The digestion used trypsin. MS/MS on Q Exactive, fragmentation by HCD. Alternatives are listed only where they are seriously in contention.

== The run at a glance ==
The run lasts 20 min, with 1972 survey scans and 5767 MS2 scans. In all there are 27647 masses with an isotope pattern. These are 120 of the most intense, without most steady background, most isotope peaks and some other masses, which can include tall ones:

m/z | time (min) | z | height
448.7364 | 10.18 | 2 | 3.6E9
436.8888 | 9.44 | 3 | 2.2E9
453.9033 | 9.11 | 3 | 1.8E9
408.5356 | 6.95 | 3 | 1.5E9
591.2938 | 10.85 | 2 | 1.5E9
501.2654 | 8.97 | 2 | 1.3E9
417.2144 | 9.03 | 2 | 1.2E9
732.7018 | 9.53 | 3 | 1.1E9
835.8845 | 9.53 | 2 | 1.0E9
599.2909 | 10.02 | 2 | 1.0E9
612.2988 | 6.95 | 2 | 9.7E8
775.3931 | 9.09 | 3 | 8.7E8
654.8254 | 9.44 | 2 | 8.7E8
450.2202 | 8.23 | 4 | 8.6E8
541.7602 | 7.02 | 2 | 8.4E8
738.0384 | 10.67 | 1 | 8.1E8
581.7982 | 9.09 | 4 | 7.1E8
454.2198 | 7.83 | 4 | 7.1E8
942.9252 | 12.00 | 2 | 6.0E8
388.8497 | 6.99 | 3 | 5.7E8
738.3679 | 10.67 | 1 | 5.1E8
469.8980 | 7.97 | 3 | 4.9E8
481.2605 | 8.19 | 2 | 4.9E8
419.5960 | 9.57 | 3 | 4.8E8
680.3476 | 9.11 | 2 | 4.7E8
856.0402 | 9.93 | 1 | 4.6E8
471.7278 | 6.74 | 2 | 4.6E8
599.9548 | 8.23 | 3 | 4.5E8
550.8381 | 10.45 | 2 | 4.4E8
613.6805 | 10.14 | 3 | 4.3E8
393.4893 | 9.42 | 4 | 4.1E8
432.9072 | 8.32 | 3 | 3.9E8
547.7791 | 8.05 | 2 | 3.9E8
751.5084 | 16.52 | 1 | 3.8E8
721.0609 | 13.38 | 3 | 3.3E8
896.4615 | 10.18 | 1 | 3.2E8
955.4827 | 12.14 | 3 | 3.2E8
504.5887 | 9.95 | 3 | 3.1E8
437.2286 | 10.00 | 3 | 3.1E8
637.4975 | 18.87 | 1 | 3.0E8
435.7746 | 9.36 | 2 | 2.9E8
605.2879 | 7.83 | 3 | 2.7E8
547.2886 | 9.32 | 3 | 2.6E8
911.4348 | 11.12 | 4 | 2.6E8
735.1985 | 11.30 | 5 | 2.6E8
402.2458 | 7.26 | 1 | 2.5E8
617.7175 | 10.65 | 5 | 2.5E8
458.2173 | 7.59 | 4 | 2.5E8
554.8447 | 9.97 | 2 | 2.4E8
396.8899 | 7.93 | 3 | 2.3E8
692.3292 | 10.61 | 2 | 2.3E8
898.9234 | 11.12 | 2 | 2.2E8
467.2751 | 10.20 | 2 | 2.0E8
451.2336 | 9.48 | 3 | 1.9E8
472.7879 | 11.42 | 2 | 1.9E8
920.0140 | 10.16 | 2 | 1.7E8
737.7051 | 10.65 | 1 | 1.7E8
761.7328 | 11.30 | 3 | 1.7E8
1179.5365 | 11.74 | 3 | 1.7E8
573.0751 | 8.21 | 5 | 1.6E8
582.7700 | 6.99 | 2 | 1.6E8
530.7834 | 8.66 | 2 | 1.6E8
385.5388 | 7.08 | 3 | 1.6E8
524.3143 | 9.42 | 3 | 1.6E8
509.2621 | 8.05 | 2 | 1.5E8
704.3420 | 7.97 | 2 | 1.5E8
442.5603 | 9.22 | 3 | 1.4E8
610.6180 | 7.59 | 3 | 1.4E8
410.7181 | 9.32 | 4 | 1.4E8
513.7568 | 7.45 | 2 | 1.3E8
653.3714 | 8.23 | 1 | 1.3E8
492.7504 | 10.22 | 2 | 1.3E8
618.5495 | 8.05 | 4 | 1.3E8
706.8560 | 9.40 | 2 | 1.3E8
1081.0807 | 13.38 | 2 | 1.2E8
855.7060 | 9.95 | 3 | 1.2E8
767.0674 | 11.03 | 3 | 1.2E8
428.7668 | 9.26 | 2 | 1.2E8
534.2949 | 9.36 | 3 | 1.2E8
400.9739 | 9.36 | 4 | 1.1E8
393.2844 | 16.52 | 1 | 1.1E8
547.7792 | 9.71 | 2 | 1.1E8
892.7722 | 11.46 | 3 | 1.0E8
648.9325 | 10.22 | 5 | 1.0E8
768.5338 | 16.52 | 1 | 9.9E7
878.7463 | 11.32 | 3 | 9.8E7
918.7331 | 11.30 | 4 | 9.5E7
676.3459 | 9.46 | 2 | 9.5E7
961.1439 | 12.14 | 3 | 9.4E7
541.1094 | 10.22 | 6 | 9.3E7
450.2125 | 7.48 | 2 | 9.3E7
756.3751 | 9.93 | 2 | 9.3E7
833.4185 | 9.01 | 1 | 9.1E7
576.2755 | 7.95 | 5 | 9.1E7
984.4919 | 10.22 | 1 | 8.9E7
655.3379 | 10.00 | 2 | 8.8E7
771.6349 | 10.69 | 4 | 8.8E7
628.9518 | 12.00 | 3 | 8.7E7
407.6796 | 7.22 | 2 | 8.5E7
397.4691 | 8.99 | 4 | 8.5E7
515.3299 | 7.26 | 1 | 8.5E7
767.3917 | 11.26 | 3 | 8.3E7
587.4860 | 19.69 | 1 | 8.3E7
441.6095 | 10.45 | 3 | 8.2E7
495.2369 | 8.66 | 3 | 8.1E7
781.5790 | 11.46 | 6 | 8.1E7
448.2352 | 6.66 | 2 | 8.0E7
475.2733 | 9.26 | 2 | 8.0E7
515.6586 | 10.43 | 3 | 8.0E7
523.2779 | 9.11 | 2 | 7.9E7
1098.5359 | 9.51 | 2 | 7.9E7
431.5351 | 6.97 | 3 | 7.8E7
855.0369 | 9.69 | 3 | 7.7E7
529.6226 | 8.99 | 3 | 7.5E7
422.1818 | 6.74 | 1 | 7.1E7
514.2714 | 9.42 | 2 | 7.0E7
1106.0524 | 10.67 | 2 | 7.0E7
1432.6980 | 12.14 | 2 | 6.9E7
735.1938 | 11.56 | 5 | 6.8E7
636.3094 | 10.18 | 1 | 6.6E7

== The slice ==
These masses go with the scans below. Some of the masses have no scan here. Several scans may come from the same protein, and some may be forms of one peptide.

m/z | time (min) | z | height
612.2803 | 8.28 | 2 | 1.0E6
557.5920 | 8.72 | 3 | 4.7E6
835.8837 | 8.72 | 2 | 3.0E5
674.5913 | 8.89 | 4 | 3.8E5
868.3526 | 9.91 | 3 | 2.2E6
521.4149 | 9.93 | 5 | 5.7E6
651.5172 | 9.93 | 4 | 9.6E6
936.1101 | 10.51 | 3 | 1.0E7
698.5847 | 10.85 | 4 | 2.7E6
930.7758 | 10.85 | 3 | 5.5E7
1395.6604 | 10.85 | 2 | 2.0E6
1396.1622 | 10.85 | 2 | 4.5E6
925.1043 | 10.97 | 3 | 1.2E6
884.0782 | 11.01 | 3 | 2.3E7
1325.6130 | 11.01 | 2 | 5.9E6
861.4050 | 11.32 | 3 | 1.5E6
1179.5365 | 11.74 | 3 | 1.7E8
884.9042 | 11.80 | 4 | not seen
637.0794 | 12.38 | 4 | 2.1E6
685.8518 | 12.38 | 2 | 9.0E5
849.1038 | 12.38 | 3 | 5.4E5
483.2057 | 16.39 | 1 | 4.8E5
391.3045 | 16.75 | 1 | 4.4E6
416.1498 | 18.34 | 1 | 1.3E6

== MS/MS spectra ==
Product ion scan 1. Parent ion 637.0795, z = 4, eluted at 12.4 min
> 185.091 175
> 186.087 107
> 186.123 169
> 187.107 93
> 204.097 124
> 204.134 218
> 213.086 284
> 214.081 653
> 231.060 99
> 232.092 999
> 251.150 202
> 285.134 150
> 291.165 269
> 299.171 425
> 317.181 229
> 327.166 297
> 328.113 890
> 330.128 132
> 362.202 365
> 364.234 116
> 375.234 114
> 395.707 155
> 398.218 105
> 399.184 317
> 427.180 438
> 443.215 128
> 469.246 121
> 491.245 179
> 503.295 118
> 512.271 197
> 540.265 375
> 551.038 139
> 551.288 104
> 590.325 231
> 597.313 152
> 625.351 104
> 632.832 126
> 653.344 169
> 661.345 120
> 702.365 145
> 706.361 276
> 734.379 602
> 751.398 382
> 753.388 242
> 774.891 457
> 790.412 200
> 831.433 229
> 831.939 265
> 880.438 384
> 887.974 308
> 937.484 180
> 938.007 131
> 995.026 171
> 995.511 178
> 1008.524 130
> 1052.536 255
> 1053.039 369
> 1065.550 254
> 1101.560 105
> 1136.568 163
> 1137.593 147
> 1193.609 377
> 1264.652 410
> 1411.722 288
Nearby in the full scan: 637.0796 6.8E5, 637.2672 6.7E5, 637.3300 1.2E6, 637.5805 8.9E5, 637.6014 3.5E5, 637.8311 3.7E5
Candidate peptides:
1. SGSLPDDVLLHFAGAGKEIFEASGK, very strong
Ions assigned:
185.091 → internal-PD-CO
186.087 → internal-GAG
186.123 → y2-H2O
187.107 → y2-NH3
204.097 → a3
204.134 → y2
213.086 → internal-PD
214.081 → b3-H2O
231.060 → internal-DD
232.092 → b3
251.150 → internal-LH
285.134 → internal-HF
291.165 → y3
327.166 → b4-H2O
328.113 → internal-PDD
330.128 → internal-DDV
362.202 → y4
364.234 → internal-LLH
398.218 → internal-LHF
427.180 → internal-PDDV
443.215 → internal-DDVL
491.245 → y5
540.265 → internal-PDDVL
597.313 → y12²⁺
632.832 → y13²⁺
653.344 → internal-PDDVLL
706.361 → y14²⁺
734.379 → y21³⁺
751.398 → y7
774.891 → y15²⁺
831.433 → y16²⁺
831.939 → y16²⁺ isotope
880.438 → y8
887.974 → y17²⁺
995.026 → y19²⁺
1008.524 → y9
1052.536 → y20²⁺
1053.039 → y20²⁺ isotope
1065.550 → y10
1193.609 → y12
1264.652 → y13
1411.722 → y14

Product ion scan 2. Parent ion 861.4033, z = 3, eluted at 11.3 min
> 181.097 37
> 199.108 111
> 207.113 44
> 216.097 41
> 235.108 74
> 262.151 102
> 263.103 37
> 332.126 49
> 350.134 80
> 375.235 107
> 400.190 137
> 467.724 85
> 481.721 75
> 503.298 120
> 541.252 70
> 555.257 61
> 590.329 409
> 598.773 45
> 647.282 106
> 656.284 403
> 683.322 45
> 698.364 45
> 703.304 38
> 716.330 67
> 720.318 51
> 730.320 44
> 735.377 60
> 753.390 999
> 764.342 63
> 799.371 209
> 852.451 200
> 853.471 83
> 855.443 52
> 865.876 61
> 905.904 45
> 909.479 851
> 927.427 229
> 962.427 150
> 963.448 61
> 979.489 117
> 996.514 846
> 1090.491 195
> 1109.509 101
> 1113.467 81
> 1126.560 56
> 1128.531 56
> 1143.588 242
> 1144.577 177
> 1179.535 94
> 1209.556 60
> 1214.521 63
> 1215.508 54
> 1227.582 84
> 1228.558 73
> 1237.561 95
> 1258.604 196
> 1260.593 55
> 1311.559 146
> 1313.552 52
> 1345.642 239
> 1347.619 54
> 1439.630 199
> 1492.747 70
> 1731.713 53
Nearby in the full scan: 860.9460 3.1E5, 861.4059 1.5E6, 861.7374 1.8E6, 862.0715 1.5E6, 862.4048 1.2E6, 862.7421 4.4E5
Candidate peptides:
1. GAPTSQRNDYFSDFSGVYSQISR, very strong
Ions assigned:
181.097 → internal-PT-H2O
199.108 → internal-PT
207.113 → internal-FS-CO
216.097 → internal-SQ
235.108 → internal-FS
262.151 → y2
263.103 → internal-DF
332.126 → internal-FSD-H2O
350.134 → internal-FSD
375.235 → y3
503.298 → y4
590.329 → y5
698.364 → b7
720.318 → b13²⁺
735.377 → y6-H2O
753.390 → y6
852.451 → y7
865.876 → b16²⁺
909.479 → y8
927.427 → b9
979.489 → y9-NH3
996.514 → y9
1090.491 → b10
1126.560 → y10-NH3
1128.531 → y19²⁺
1143.588 → y10
1227.582 → y21²⁺
1237.561 → b11
1258.604 → y11
1345.642 → y12
1439.630 → b13

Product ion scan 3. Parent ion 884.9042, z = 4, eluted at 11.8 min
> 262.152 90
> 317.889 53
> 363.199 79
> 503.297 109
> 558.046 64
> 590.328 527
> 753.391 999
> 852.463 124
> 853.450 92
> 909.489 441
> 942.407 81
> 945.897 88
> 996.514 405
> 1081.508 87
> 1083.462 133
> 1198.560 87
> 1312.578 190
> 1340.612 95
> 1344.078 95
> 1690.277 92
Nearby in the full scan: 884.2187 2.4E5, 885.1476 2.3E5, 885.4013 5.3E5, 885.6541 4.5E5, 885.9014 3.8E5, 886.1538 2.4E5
Compared with scan 2, the neutral mass is about 954.40 Da heavier. Shared peaks include scan 2's y2, y4, y5, y6, y7, y8 and y9.
Candidate peptides:
1. GGLYGGPSYCGAPTSQRNDYFSDFSGVYSQISR, strong
Ions assigned:
262.152 → y2
503.297 → y4
590.328 → y5
753.391 → y6
852.463 → y7
909.489 → y8
996.514 → y9
1083.462 → b12

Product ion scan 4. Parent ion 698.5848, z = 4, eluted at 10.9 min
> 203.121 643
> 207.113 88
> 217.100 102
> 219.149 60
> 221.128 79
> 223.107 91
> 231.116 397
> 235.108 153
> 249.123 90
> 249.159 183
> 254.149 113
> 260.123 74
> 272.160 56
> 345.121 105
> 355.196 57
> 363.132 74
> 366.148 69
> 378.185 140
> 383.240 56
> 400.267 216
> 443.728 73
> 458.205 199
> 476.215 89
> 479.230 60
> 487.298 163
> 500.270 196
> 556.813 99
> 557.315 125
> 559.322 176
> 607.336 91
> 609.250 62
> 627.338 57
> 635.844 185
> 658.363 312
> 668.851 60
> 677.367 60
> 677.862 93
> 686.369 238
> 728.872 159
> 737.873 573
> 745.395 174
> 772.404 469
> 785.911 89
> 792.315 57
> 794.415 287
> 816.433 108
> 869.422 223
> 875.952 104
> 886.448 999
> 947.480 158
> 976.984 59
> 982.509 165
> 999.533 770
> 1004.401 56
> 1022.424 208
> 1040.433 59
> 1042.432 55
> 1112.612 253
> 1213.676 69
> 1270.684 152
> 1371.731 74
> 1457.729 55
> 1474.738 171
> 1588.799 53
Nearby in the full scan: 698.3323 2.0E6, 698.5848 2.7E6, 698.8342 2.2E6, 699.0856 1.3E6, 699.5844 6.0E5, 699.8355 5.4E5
Candidate peptides:
1. MVFTSSADGGSYICTGTLLNNGNSPKR via the M+1 peak, very strong
Ions assigned:
203.121 → a2
217.100 → internal-IC
221.128 → internal-FT-CO
231.116 → b2
249.123 → internal-FT
254.149 → internal-GTL-H2O
260.123 → internal-TGT
272.160 → internal-GTL
363.132 → internal-CTGT
378.185 → b3
383.240 → y3-NH3
400.267 → y3
443.728 → y8²⁺
479.230 → b4
487.298 → y4
500.270 → y9²⁺
556.813 → y10²⁺
557.315 → y10²⁺ isotope
607.336 → y11²⁺
627.338 → y12-NH3²⁺
635.844 → y12²⁺
658.363 → y6
677.367 → y13-H2O²⁺
677.862 → y13-NH3²⁺
686.369 → y13²⁺
728.872 → y14-H2O²⁺
737.873 → y14²⁺
772.404 → y7
794.415 → y15²⁺
869.422 → y8-NH3
875.952 → y16²⁺
886.448 → y8
982.509 → y9-NH3
999.533 → y9
1022.424 → b11-H2O
1040.433 → b11
1112.612 → y10
1270.684 → y12
1371.731 → y13
1474.738 → y14

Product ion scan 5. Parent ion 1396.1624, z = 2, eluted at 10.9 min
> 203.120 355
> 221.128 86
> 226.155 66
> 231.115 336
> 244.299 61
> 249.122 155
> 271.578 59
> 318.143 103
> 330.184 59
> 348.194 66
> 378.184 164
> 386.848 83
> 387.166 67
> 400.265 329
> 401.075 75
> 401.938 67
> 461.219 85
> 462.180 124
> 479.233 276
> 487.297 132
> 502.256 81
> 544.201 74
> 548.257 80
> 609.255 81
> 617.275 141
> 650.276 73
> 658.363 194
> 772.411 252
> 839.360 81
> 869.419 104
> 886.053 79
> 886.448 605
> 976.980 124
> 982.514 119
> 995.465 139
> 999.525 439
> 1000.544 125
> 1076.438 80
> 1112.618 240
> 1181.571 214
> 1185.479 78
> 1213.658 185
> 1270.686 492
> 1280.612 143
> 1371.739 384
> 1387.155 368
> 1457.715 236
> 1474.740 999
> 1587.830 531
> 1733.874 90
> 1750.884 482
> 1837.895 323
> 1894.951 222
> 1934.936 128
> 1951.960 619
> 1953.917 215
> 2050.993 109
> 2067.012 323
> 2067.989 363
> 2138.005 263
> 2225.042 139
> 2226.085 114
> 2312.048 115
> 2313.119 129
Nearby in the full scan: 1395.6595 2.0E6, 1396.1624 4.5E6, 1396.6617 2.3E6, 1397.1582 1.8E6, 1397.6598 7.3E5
Candidate peptides:
1. MVFTSSADGGSYICTGTLLNNGNSPKR via the M+1 peak, very strong
Ions assigned:
203.120 → a2
221.128 → internal-FT-CO
226.155 → internal-PK
231.115 → b2
249.122 → internal-FT
348.194 → internal-VFT
378.184 → b3
400.265 → y3
461.219 → b4-H2O
479.233 → b4
487.297 → y4
548.257 → b5-H2O
658.363 → y6
772.411 → y7
839.360 → b8
869.419 → y8-NH3
886.448 → y8
982.514 → y9-NH3
999.525 → y9
1112.618 → y10
1185.479 → b12-H2O
1213.658 → y11
1270.686 → y12
1280.612 → y25²⁺
1371.739 → y13
1387.155 → prec-NH3²⁺
1457.715 → y14-NH3
1474.740 → y14
1587.830 → y15
1733.874 → y16-NH3
1750.884 → y16
1837.895 → y17
1894.951 → y18
1934.936 → y19-NH3
1951.960 → y19
2067.012 → y20
2138.005 → y21
2225.042 → y22
2312.048 → y23

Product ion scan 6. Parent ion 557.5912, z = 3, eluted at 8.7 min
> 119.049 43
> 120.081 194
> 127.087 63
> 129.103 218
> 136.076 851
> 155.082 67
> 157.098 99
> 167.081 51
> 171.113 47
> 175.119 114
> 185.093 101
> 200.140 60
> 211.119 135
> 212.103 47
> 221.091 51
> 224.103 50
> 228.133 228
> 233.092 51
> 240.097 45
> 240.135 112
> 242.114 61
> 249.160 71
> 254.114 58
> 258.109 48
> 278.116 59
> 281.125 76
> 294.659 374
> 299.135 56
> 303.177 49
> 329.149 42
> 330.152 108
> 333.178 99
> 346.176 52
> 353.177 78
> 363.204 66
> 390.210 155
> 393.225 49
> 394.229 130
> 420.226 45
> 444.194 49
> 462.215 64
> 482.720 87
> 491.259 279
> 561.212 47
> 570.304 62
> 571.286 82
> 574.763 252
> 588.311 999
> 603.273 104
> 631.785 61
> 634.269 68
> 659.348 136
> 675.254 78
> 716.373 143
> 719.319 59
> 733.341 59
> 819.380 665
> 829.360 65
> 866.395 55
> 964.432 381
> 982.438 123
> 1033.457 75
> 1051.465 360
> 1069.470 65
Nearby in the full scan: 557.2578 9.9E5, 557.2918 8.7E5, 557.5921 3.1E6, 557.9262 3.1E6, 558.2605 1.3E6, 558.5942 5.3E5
Candidate peptides:
1. GGLYGGPSYCGAPTSQR, very strong
Ions assigned:
127.087 → internal-GP-CO
136.076 → immonium Y
155.082 → internal-GP
157.098 → internal-PS-CO
167.081 → internal-PS-H2O
171.113 → internal-GL
175.119 → y1
185.093 → internal-PS
200.140 → a3
212.103 → internal-GGP
221.091 → internal-YG
224.103 → internal-GPS-H2O
228.133 → b3
242.114 → internal-GPS
278.116 → internal-YGG
294.659 → y5²⁺
299.135 → internal-GGPS
303.177 → y2
390.210 → y3
482.720 → y9-H2O²⁺
491.259 → y4
570.304 → y5-H2O
571.286 → y5-NH3
574.763 → y11-H2O²⁺
588.311 → y5
603.273 → y12-H2O²⁺
631.785 → y13-H2O²⁺
659.348 → y6
716.373 → y7
819.380 → y8
964.432 → y9-H2O
982.438 → y9
1051.465 → y10-H2O
1069.470 → y10

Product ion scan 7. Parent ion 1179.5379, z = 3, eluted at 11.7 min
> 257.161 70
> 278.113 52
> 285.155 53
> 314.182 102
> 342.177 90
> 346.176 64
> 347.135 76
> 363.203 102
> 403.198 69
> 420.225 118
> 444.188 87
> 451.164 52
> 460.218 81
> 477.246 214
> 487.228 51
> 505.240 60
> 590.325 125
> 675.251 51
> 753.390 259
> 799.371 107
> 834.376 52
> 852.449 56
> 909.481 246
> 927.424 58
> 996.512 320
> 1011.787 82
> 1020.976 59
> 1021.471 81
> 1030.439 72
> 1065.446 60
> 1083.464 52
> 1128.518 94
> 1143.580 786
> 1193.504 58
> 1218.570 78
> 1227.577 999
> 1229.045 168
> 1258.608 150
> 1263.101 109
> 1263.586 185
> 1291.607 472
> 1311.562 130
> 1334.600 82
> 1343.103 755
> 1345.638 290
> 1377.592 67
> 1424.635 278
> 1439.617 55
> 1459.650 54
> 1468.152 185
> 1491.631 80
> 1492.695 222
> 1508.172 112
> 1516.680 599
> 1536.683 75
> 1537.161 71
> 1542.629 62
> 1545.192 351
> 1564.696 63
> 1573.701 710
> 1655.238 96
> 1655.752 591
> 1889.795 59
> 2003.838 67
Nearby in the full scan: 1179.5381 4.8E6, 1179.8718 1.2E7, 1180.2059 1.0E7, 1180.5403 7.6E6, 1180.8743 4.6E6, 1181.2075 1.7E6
Same neutral mass as scan 3, in a different charge state and at about the same time. Shared peaks include scan 3's b12, y5, y6, y8 and y9.
Candidate peptides:
1. GGLYGGPSYCGAPTSQRNDYFSDFSGVYSQISR, very strong
Ions assigned:
278.113 → internal-YGG
451.164 → internal-PSYC
477.246 → a6
487.228 → b6-H2O
505.240 → b6
590.325 → y5
753.390 → y6
834.376 → b9-H2O
909.481 → y8
996.512 → y9
1020.976 → y17²⁺
1021.471 → y17²⁺ isotope
1065.446 → b12-H2O
1083.464 → b12
1128.518 → y19²⁺
1143.580 → y10
1218.570 → y21-H2O²⁺
1227.577 → y21²⁺
1258.608 → y11
1263.101 → y22²⁺
1291.607 → y23²⁺
1334.600 → y24-NH3²⁺
1343.103 → y24²⁺
1345.638 → y12
1424.635 → y25²⁺
1459.650 → y26-NH3²⁺
1468.152 → y26²⁺
1492.695 → y13
1508.172 → y27-NH3²⁺
1516.680 → y27²⁺
1536.683 → y28-NH3²⁺
1545.192 → y28²⁺
1564.696 → y29-H2O²⁺
1573.701 → y29²⁺
1655.238 → y30²⁺

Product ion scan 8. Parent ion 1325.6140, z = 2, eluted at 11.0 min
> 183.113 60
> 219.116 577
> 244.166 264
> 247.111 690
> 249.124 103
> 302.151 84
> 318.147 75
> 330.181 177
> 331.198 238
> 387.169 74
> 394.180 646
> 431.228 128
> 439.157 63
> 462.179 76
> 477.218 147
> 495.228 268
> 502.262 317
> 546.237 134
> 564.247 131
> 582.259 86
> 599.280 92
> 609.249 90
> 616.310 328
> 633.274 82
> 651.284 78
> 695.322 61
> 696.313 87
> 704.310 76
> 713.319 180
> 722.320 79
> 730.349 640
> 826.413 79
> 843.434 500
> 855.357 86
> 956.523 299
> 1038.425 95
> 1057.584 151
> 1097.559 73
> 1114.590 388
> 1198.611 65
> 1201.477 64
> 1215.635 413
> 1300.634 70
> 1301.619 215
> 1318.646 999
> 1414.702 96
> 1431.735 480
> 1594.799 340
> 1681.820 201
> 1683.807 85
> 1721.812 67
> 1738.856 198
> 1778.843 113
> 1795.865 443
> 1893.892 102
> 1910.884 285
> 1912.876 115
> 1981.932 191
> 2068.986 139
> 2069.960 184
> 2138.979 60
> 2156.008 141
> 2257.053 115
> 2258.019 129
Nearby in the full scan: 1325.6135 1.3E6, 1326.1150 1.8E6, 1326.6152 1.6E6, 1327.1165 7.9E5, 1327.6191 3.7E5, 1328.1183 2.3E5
Candidate peptides:
1. M[+15.9949]VFTSSADGGSYICTGTLLNNGNSPK, very strong
Ions assigned:
183.113 → b2-CH4SO
219.116 → a2
244.166 → y2
247.111 → b2
249.124 → internal-FT
318.147 → internal-ICT
330.181 → b3-CH4SO
331.198 → y3
394.180 → b3
431.228 → b4-CH4SO
477.218 → b4-H2O
495.228 → b4
502.262 → y5
564.247 → b5-H2O
582.259 → b5
599.280 → y6-NH3
616.310 → y6
651.284 → b6-H2O
713.319 → y7-NH3
722.320 → b7-H2O
730.349 → y7
826.413 → y8-NH3
843.434 → y8
855.357 → b8
956.523 → y9
1038.425 → b11-H2O
1097.559 → y11-NH3
1114.590 → y11
1198.611 → y12-NH3
1201.477 → b12-H2O
1215.635 → y12
1300.634 → y13-H2O
1301.619 → y13-NH3
1318.646 → y13
1414.702 → y14-NH3
1431.735 → y14
1594.799 → y15
1681.820 → y16
1721.812 → y17-NH3
1738.856 → y17
1778.843 → y18-NH3
1795.865 → y18
1910.884 → y19
1981.932 → y20
2068.986 → y21
2138.979 → y22-NH3
2156.008 → y22
2257.053 → y23

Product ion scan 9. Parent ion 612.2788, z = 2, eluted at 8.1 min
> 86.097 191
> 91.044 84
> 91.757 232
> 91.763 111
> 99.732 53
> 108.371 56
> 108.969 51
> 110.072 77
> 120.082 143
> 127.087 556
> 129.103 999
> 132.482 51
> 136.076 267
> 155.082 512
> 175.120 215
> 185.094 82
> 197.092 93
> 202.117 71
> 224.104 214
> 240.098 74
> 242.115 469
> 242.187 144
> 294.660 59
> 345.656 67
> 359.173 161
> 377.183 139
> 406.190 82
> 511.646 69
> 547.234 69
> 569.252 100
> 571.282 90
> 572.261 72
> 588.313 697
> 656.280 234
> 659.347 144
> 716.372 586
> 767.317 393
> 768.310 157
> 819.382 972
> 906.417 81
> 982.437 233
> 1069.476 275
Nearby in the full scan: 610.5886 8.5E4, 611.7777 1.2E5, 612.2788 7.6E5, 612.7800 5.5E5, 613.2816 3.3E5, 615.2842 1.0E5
Against scan 6, this peptide measures about 447.21 Da lighter. Shared peaks include scan 6's y1, y5, y6, y7, y8, y9 and y10.
Candidate peptides:
1. GPSYCGAPTSQR, very strong
Ions assigned:
127.087 → a2
136.076 → immonium Y
155.082 → b2
175.120 → y1
185.094 → internal-PS
224.104 → b3-H2O
242.115 → b3
571.282 → y5-NH3
588.313 → y5
659.347 → y6
716.372 → y7
819.382 → y8
982.437 → y9
1069.476 → y10

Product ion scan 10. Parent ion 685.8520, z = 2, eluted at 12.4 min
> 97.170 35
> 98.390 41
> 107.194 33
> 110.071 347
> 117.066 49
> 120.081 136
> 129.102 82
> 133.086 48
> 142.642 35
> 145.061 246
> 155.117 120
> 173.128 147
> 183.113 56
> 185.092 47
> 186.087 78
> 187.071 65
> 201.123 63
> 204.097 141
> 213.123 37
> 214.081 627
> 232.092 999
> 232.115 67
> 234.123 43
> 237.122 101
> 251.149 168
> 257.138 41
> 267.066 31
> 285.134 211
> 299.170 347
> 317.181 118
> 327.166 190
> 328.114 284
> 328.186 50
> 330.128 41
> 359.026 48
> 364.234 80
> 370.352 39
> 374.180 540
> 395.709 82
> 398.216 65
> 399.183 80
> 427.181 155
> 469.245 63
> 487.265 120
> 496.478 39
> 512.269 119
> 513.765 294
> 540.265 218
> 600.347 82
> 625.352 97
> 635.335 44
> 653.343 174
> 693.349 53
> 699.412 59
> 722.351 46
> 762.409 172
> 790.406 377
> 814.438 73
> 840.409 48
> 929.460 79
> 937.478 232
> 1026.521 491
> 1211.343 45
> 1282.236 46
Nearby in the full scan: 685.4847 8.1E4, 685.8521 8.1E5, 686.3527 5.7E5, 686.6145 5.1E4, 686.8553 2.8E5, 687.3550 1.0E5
Candidate peptides:
1. SGSLPDDVLLHFA, very strong
Ions assigned:
110.071 → immonium H
117.066 → a2
120.081 → immonium F
145.061 → b2
173.128 → internal-SL-CO
183.113 → internal-SL-H2O
201.123 → internal-SL
204.097 → a3
214.081 → b3-H2O
232.092 → b3
237.122 → y2
251.149 → internal-LH
257.138 → internal-HF-CO
285.134 → internal-HF
327.166 → b4-H2O
328.114 → internal-PDD
328.186 → internal-DVL
330.128 → internal-DDV
364.234 → internal-LLH
374.180 → y3
398.216 → internal-LHF
427.181 → internal-PDDV
487.265 → y4
513.765 → y9²⁺
540.265 → internal-PDDVL
600.347 → y5
653.343 → internal-PDDVLL
699.412 → y6
814.438 → y7
929.460 → y8
1026.521 → y9

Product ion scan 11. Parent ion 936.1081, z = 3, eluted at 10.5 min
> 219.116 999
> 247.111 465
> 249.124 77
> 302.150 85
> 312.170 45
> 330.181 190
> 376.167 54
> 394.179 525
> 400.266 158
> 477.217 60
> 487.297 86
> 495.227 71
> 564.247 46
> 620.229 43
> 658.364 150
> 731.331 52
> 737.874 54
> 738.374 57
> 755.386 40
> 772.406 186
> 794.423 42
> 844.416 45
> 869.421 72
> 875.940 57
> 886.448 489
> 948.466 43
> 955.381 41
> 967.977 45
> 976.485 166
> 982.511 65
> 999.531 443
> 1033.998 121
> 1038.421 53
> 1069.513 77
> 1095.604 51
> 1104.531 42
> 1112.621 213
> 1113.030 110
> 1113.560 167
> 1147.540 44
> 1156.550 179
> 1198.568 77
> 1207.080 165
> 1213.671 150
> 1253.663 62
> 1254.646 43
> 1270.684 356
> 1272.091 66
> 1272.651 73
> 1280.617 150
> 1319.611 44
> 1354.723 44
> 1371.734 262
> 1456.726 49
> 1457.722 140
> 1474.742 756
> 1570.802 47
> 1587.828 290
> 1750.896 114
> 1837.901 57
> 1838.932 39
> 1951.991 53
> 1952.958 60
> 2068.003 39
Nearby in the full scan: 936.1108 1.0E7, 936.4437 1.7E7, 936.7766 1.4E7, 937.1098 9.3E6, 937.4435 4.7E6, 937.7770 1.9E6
Relative to scan 8, the neutral mass is about 156.09 Da heavier. Shared peaks include that scan's b2, b3 and b4. Moved by the same mass: scan 8's y2 to 400.266 (y3 here), y3 to 487.297 (y4 here), y5 to 658.364 (y6 here), y6 to 772.406 (y7 here), y7 to 886.448 (y8 here).
Candidate peptides:
1. M[+15.9949]VFTSSADGGSYICTGTLLNNGNSPKR, very strong
Ions assigned:
219.116 → a2
247.111 → b2
249.124 → internal-FT
330.181 → b3-CH4SO
376.167 → b3-H2O
394.179 → b3
400.266 → y3
477.217 → b4-H2O
487.297 → y4
495.227 → b4
564.247 → b5-H2O
658.364 → y6
737.874 → y14²⁺
738.374 → y14²⁺ isotope
755.386 → y7-NH3
772.406 → y7
794.423 → y15²⁺
869.421 → y8-NH3
875.940 → y16²⁺
886.448 → y8
967.977 → y19-NH3²⁺
976.485 → y19²⁺
982.511 → y9-NH3
999.531 → y9
1033.998 → y20²⁺
1038.421 → b11-H2O
1069.513 → y21²⁺
1104.531 → y22-NH3²⁺
1112.621 → y10
1113.030 → y22²⁺
1147.540 → y23-H2O²⁺
1156.550 → y23²⁺
1198.568 → y24-NH3²⁺
1207.080 → y24²⁺
1213.671 → y11
1253.663 → y12-NH3
1270.684 → y12
1272.091 → y25-NH3²⁺
1280.617 → y25²⁺
1371.734 → y13
1456.726 → y14-H2O
1457.722 → y14-NH3
1474.742 → y14
1570.802 → y15-NH3
1587.828 → y15
1750.896 → y16

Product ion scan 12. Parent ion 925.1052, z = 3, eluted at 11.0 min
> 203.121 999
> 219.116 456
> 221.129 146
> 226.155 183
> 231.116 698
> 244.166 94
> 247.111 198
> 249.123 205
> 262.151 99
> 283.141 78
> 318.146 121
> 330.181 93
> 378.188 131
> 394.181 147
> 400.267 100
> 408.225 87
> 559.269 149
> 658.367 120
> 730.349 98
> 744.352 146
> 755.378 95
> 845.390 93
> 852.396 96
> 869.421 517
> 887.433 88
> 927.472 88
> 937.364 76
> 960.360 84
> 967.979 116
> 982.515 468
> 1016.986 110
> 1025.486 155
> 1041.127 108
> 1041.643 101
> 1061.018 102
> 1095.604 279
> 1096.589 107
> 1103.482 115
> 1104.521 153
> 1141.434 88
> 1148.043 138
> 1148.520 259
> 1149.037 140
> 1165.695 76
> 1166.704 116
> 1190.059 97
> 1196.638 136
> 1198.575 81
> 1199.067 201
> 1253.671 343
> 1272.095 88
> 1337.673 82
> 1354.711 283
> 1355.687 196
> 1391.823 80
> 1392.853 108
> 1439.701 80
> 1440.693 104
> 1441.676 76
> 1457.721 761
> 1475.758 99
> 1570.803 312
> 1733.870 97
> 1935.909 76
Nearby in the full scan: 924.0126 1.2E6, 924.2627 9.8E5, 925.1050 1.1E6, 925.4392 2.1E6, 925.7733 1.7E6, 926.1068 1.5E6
Candidate peptides:
1. MVFTSSADGGSYICTGTLLNN[-17.0265]GNSPKR, weak
2. MVFTSSADGGSYICTGTLLN[-17.0265]NGNSPKR, very weak
The peaks do not settle the modification site.
Ions assigned (top candidate):
203.121 → a2
221.129 → internal-FT-CO
226.155 → internal-PK
231.116 → b2
249.123 → internal-FT
318.146 → internal-ICT
378.188 → b3
400.267 → y3
658.367 → y6
755.378 → y7
852.396 → y8-NH3
869.421 → y8
967.979 → y19²⁺
982.515 → y9
1016.986 → y20-NH3²⁺
1025.486 → y20²⁺
1061.018 → y21²⁺
1095.604 → y10
1104.521 → y22²⁺
1148.043 → y23²⁺
1190.059 → y24-NH3²⁺
1196.638 → y11
1198.575 → y24²⁺
1199.067 → y24²⁺ isotope
1253.671 → y12
1272.095 → y25²⁺
1337.673 → y13-NH3
1354.711 → y13
1439.701 → y14-H2O
1440.693 → y14-NH3
1457.721 → y14
1570.803 → y15
1733.870 → y16

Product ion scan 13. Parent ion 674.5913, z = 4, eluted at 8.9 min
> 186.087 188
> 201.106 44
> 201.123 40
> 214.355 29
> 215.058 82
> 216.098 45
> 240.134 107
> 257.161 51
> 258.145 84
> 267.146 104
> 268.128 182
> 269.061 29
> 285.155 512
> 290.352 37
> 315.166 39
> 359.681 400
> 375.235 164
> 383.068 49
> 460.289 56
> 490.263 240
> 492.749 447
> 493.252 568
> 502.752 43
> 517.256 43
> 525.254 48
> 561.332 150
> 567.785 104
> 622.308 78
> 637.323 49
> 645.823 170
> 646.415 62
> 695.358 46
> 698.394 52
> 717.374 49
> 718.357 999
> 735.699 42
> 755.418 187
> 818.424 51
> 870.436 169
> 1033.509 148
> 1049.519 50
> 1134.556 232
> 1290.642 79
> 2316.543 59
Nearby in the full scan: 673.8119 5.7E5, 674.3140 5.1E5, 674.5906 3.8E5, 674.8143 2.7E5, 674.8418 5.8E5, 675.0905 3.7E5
Candidate peptides:
1. GDAKKYSQGNVSAVGVTYDGHTALTR, strong
Ions assigned:
216.098 → a3
240.134 → internal-VSA-H2O
258.145 → internal-VSA
315.166 → internal-DAK
460.289 → y4
517.256 → y9²⁺
525.254 → b10²⁺
561.332 → y5
567.785 → y10²⁺
637.323 → y12-NH3²⁺
645.823 → y12²⁺
695.358 → y13²⁺
698.394 → y6
755.418 → y7
870.436 → y8
1033.509 → y9
1049.519 → b10
1134.556 → y10
1290.642 → y12

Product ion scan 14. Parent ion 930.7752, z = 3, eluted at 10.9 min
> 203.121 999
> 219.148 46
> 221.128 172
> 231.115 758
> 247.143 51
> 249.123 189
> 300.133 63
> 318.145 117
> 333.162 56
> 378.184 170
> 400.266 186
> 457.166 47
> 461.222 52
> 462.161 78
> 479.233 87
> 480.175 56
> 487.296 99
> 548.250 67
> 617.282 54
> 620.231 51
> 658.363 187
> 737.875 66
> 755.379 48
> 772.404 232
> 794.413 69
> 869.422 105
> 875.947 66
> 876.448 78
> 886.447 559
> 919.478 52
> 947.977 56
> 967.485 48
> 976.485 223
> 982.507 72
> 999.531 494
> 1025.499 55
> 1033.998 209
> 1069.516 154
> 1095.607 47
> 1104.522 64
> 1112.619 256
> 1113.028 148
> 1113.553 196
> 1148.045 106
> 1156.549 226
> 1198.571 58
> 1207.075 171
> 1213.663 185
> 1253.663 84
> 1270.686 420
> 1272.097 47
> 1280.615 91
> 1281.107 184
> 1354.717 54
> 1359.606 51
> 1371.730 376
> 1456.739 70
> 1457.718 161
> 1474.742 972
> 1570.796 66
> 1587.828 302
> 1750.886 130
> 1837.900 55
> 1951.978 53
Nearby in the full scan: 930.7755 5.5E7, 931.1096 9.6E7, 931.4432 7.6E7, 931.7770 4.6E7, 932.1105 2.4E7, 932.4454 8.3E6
Relative to scan 11, this peptide measures about 16.00 Da lighter. The peaks in common include scan 11's y16²⁺, y19²⁺, y20²⁺, y21²⁺, y22²⁺, y23²⁺, y24²⁺ and y25²⁺. Shifted by that mass: scan 11's b2 to 231.115, b3 to 378.184, b4 to 479.233.
Candidate peptides:
1. MVFTSSADGGSYICTGTLLNNGNSPKR, very strong
Ions assigned:
203.121 → a2
219.148 → internal-VF-CO
221.128 → internal-FT-CO
231.115 → b2
247.143 → internal-VF
249.123 → internal-FT
378.184 → b3
400.266 → y3
461.222 → b4-H2O
479.233 → b4
487.296 → y4
548.250 → b5-H2O
658.363 → y6
737.875 → y14²⁺
755.379 → y7-NH3
772.404 → y7
794.413 → y15²⁺
869.422 → y8-NH3
875.947 → y16²⁺
876.448 → y16²⁺ isotope
886.447 → y8
947.977 → y18²⁺
967.485 → y19-H2O²⁺
976.485 → y19²⁺
982.507 → y9-NH3
999.531 → y9
1033.998 → y20²⁺
1069.516 → y21²⁺
1104.522 → y22-NH3²⁺
1112.619 → y10
1113.028 → y22²⁺
1148.045 → y23-NH3²⁺
1156.549 → y23²⁺
1207.075 → y24²⁺
1213.663 → y11
1253.663 → y12-NH3
1270.686 → y12
1272.097 → y25-NH3²⁺
1280.615 → y25²⁺
1281.107 → y25²⁺ isotope
1354.717 → y13-NH3
1371.730 → y13
1456.739 → y14-H2O
1457.718 → y14-NH3
1474.742 → y14
1570.796 → y15-NH3
1587.828 → y15
1750.886 → y16
1951.978 → y19

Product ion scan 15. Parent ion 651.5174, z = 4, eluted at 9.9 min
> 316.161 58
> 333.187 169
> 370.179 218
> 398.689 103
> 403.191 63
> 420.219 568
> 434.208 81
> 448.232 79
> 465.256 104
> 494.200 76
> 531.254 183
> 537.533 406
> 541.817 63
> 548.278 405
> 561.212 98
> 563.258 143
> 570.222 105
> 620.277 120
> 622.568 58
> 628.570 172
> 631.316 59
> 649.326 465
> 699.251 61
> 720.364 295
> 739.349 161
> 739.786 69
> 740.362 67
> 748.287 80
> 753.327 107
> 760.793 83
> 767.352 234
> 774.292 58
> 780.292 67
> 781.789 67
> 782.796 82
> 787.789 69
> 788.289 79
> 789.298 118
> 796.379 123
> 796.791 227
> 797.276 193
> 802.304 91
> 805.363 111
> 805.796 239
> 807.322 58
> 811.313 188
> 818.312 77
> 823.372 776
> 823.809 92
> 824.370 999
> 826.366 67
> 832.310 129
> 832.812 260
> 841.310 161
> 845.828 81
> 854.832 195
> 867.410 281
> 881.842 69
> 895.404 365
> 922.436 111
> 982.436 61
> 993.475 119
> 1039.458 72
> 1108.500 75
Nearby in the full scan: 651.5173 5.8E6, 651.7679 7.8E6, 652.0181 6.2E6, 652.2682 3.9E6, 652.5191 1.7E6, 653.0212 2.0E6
Candidate peptides:
1. AGYRDGFGASGSCEVDAVCATQSGTR and a calcium ion in place of two protons (+37.947 Da), position not fixed by the fragments, strong
Ions assigned:
316.161 → y3-NH3
333.187 → y3
403.191 → y4-NH3
420.219 → y4
448.232 → b4
531.254 → y5-NH3
548.278 → y5
563.258 → b5
620.277 → b6
631.316 → y6-H2O
649.326 → y6
720.364 → y7
739.349 → a7
748.287 → b15²⁺
767.352 → b7
774.292 → y15-NH3²⁺
782.796 → y15²⁺
796.791 → b16-H2O²⁺
797.276 → b16-NH3²⁺
802.304 → y16-H2O²⁺
805.363 → y8-H2O
805.796 → b16²⁺
811.313 → y16²⁺
823.372 → y8
824.370 → b8
832.310 → b17-H2O²⁺
841.310 → b17²⁺
845.828 → y17-H2O²⁺
854.832 → y17²⁺
867.410 → a9
881.842 → b18-H2O²⁺
895.404 → b9
922.436 → y9
982.436 → b10
993.475 → y10
1039.458 → b11
1108.500 → y11

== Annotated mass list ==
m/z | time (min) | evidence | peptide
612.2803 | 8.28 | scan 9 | GPSYCGAPTSQR
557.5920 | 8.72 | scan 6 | GGLYGGPSYCGAPTSQR
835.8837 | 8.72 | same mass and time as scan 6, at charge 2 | GGLYGGPSYCGAPTSQR
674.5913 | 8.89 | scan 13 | GDAKKYSQGNVSAVGVTYDGHTALTR
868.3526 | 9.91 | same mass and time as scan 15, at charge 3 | AGYRDGFGASGSCEVDAVCATQSGTR + a calcium ion in place of two protons (+37.947 Da) (site open)
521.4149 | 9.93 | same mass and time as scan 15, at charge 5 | AGYRDGFGASGSCEVDAVCATQSGTR with a calcium ion in place of two protons (+37.947 Da) (unlocalised)
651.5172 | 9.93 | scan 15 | AGYRDGFGASGSCEVDAVCATQSGTR plus a calcium ion in place of two protons (+37.947 Da), site not determined
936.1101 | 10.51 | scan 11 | M[+15.9949]VFTSSADGGSYICTGTLLNNGNSPKR
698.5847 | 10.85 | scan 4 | MVFTSSADGGSYICTGTLLNNGNSPKR via the M+1 peak
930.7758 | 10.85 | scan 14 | MVFTSSADGGSYICTGTLLNNGNSPKR
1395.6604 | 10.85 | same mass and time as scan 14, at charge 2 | MVFTSSADGGSYICTGTLLNNGNSPKR
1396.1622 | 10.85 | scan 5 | MVFTSSADGGSYICTGTLLNNGNSPKR via the M+1 peak
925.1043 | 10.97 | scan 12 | MVFTSSADGGSYICTGTLLNN[-17.0265]GNSPKR (uncertain)
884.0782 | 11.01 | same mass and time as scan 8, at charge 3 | M[+15.9949]VFTSSADGGSYICTGTLLNNGNSPK
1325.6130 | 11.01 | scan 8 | M[+15.9949]VFTSSADGGSYICTGTLLNNGNSPK
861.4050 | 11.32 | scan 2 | GAPTSQRNDYFSDFSGVYSQISR
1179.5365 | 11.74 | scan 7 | GGLYGGPSYCGAPTSQRNDYFSDFSGVYSQISR
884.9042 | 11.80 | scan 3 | GGLYGGPSYCGAPTSQRNDYFSDFSGVYSQISR
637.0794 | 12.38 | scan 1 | SGSLPDDVLLHFAGAGKEIFEASGK
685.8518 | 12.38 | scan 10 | SGSLPDDVLLHFA
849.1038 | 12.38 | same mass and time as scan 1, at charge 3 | SGSLPDDVLLHFAGAGKEIFEASGK
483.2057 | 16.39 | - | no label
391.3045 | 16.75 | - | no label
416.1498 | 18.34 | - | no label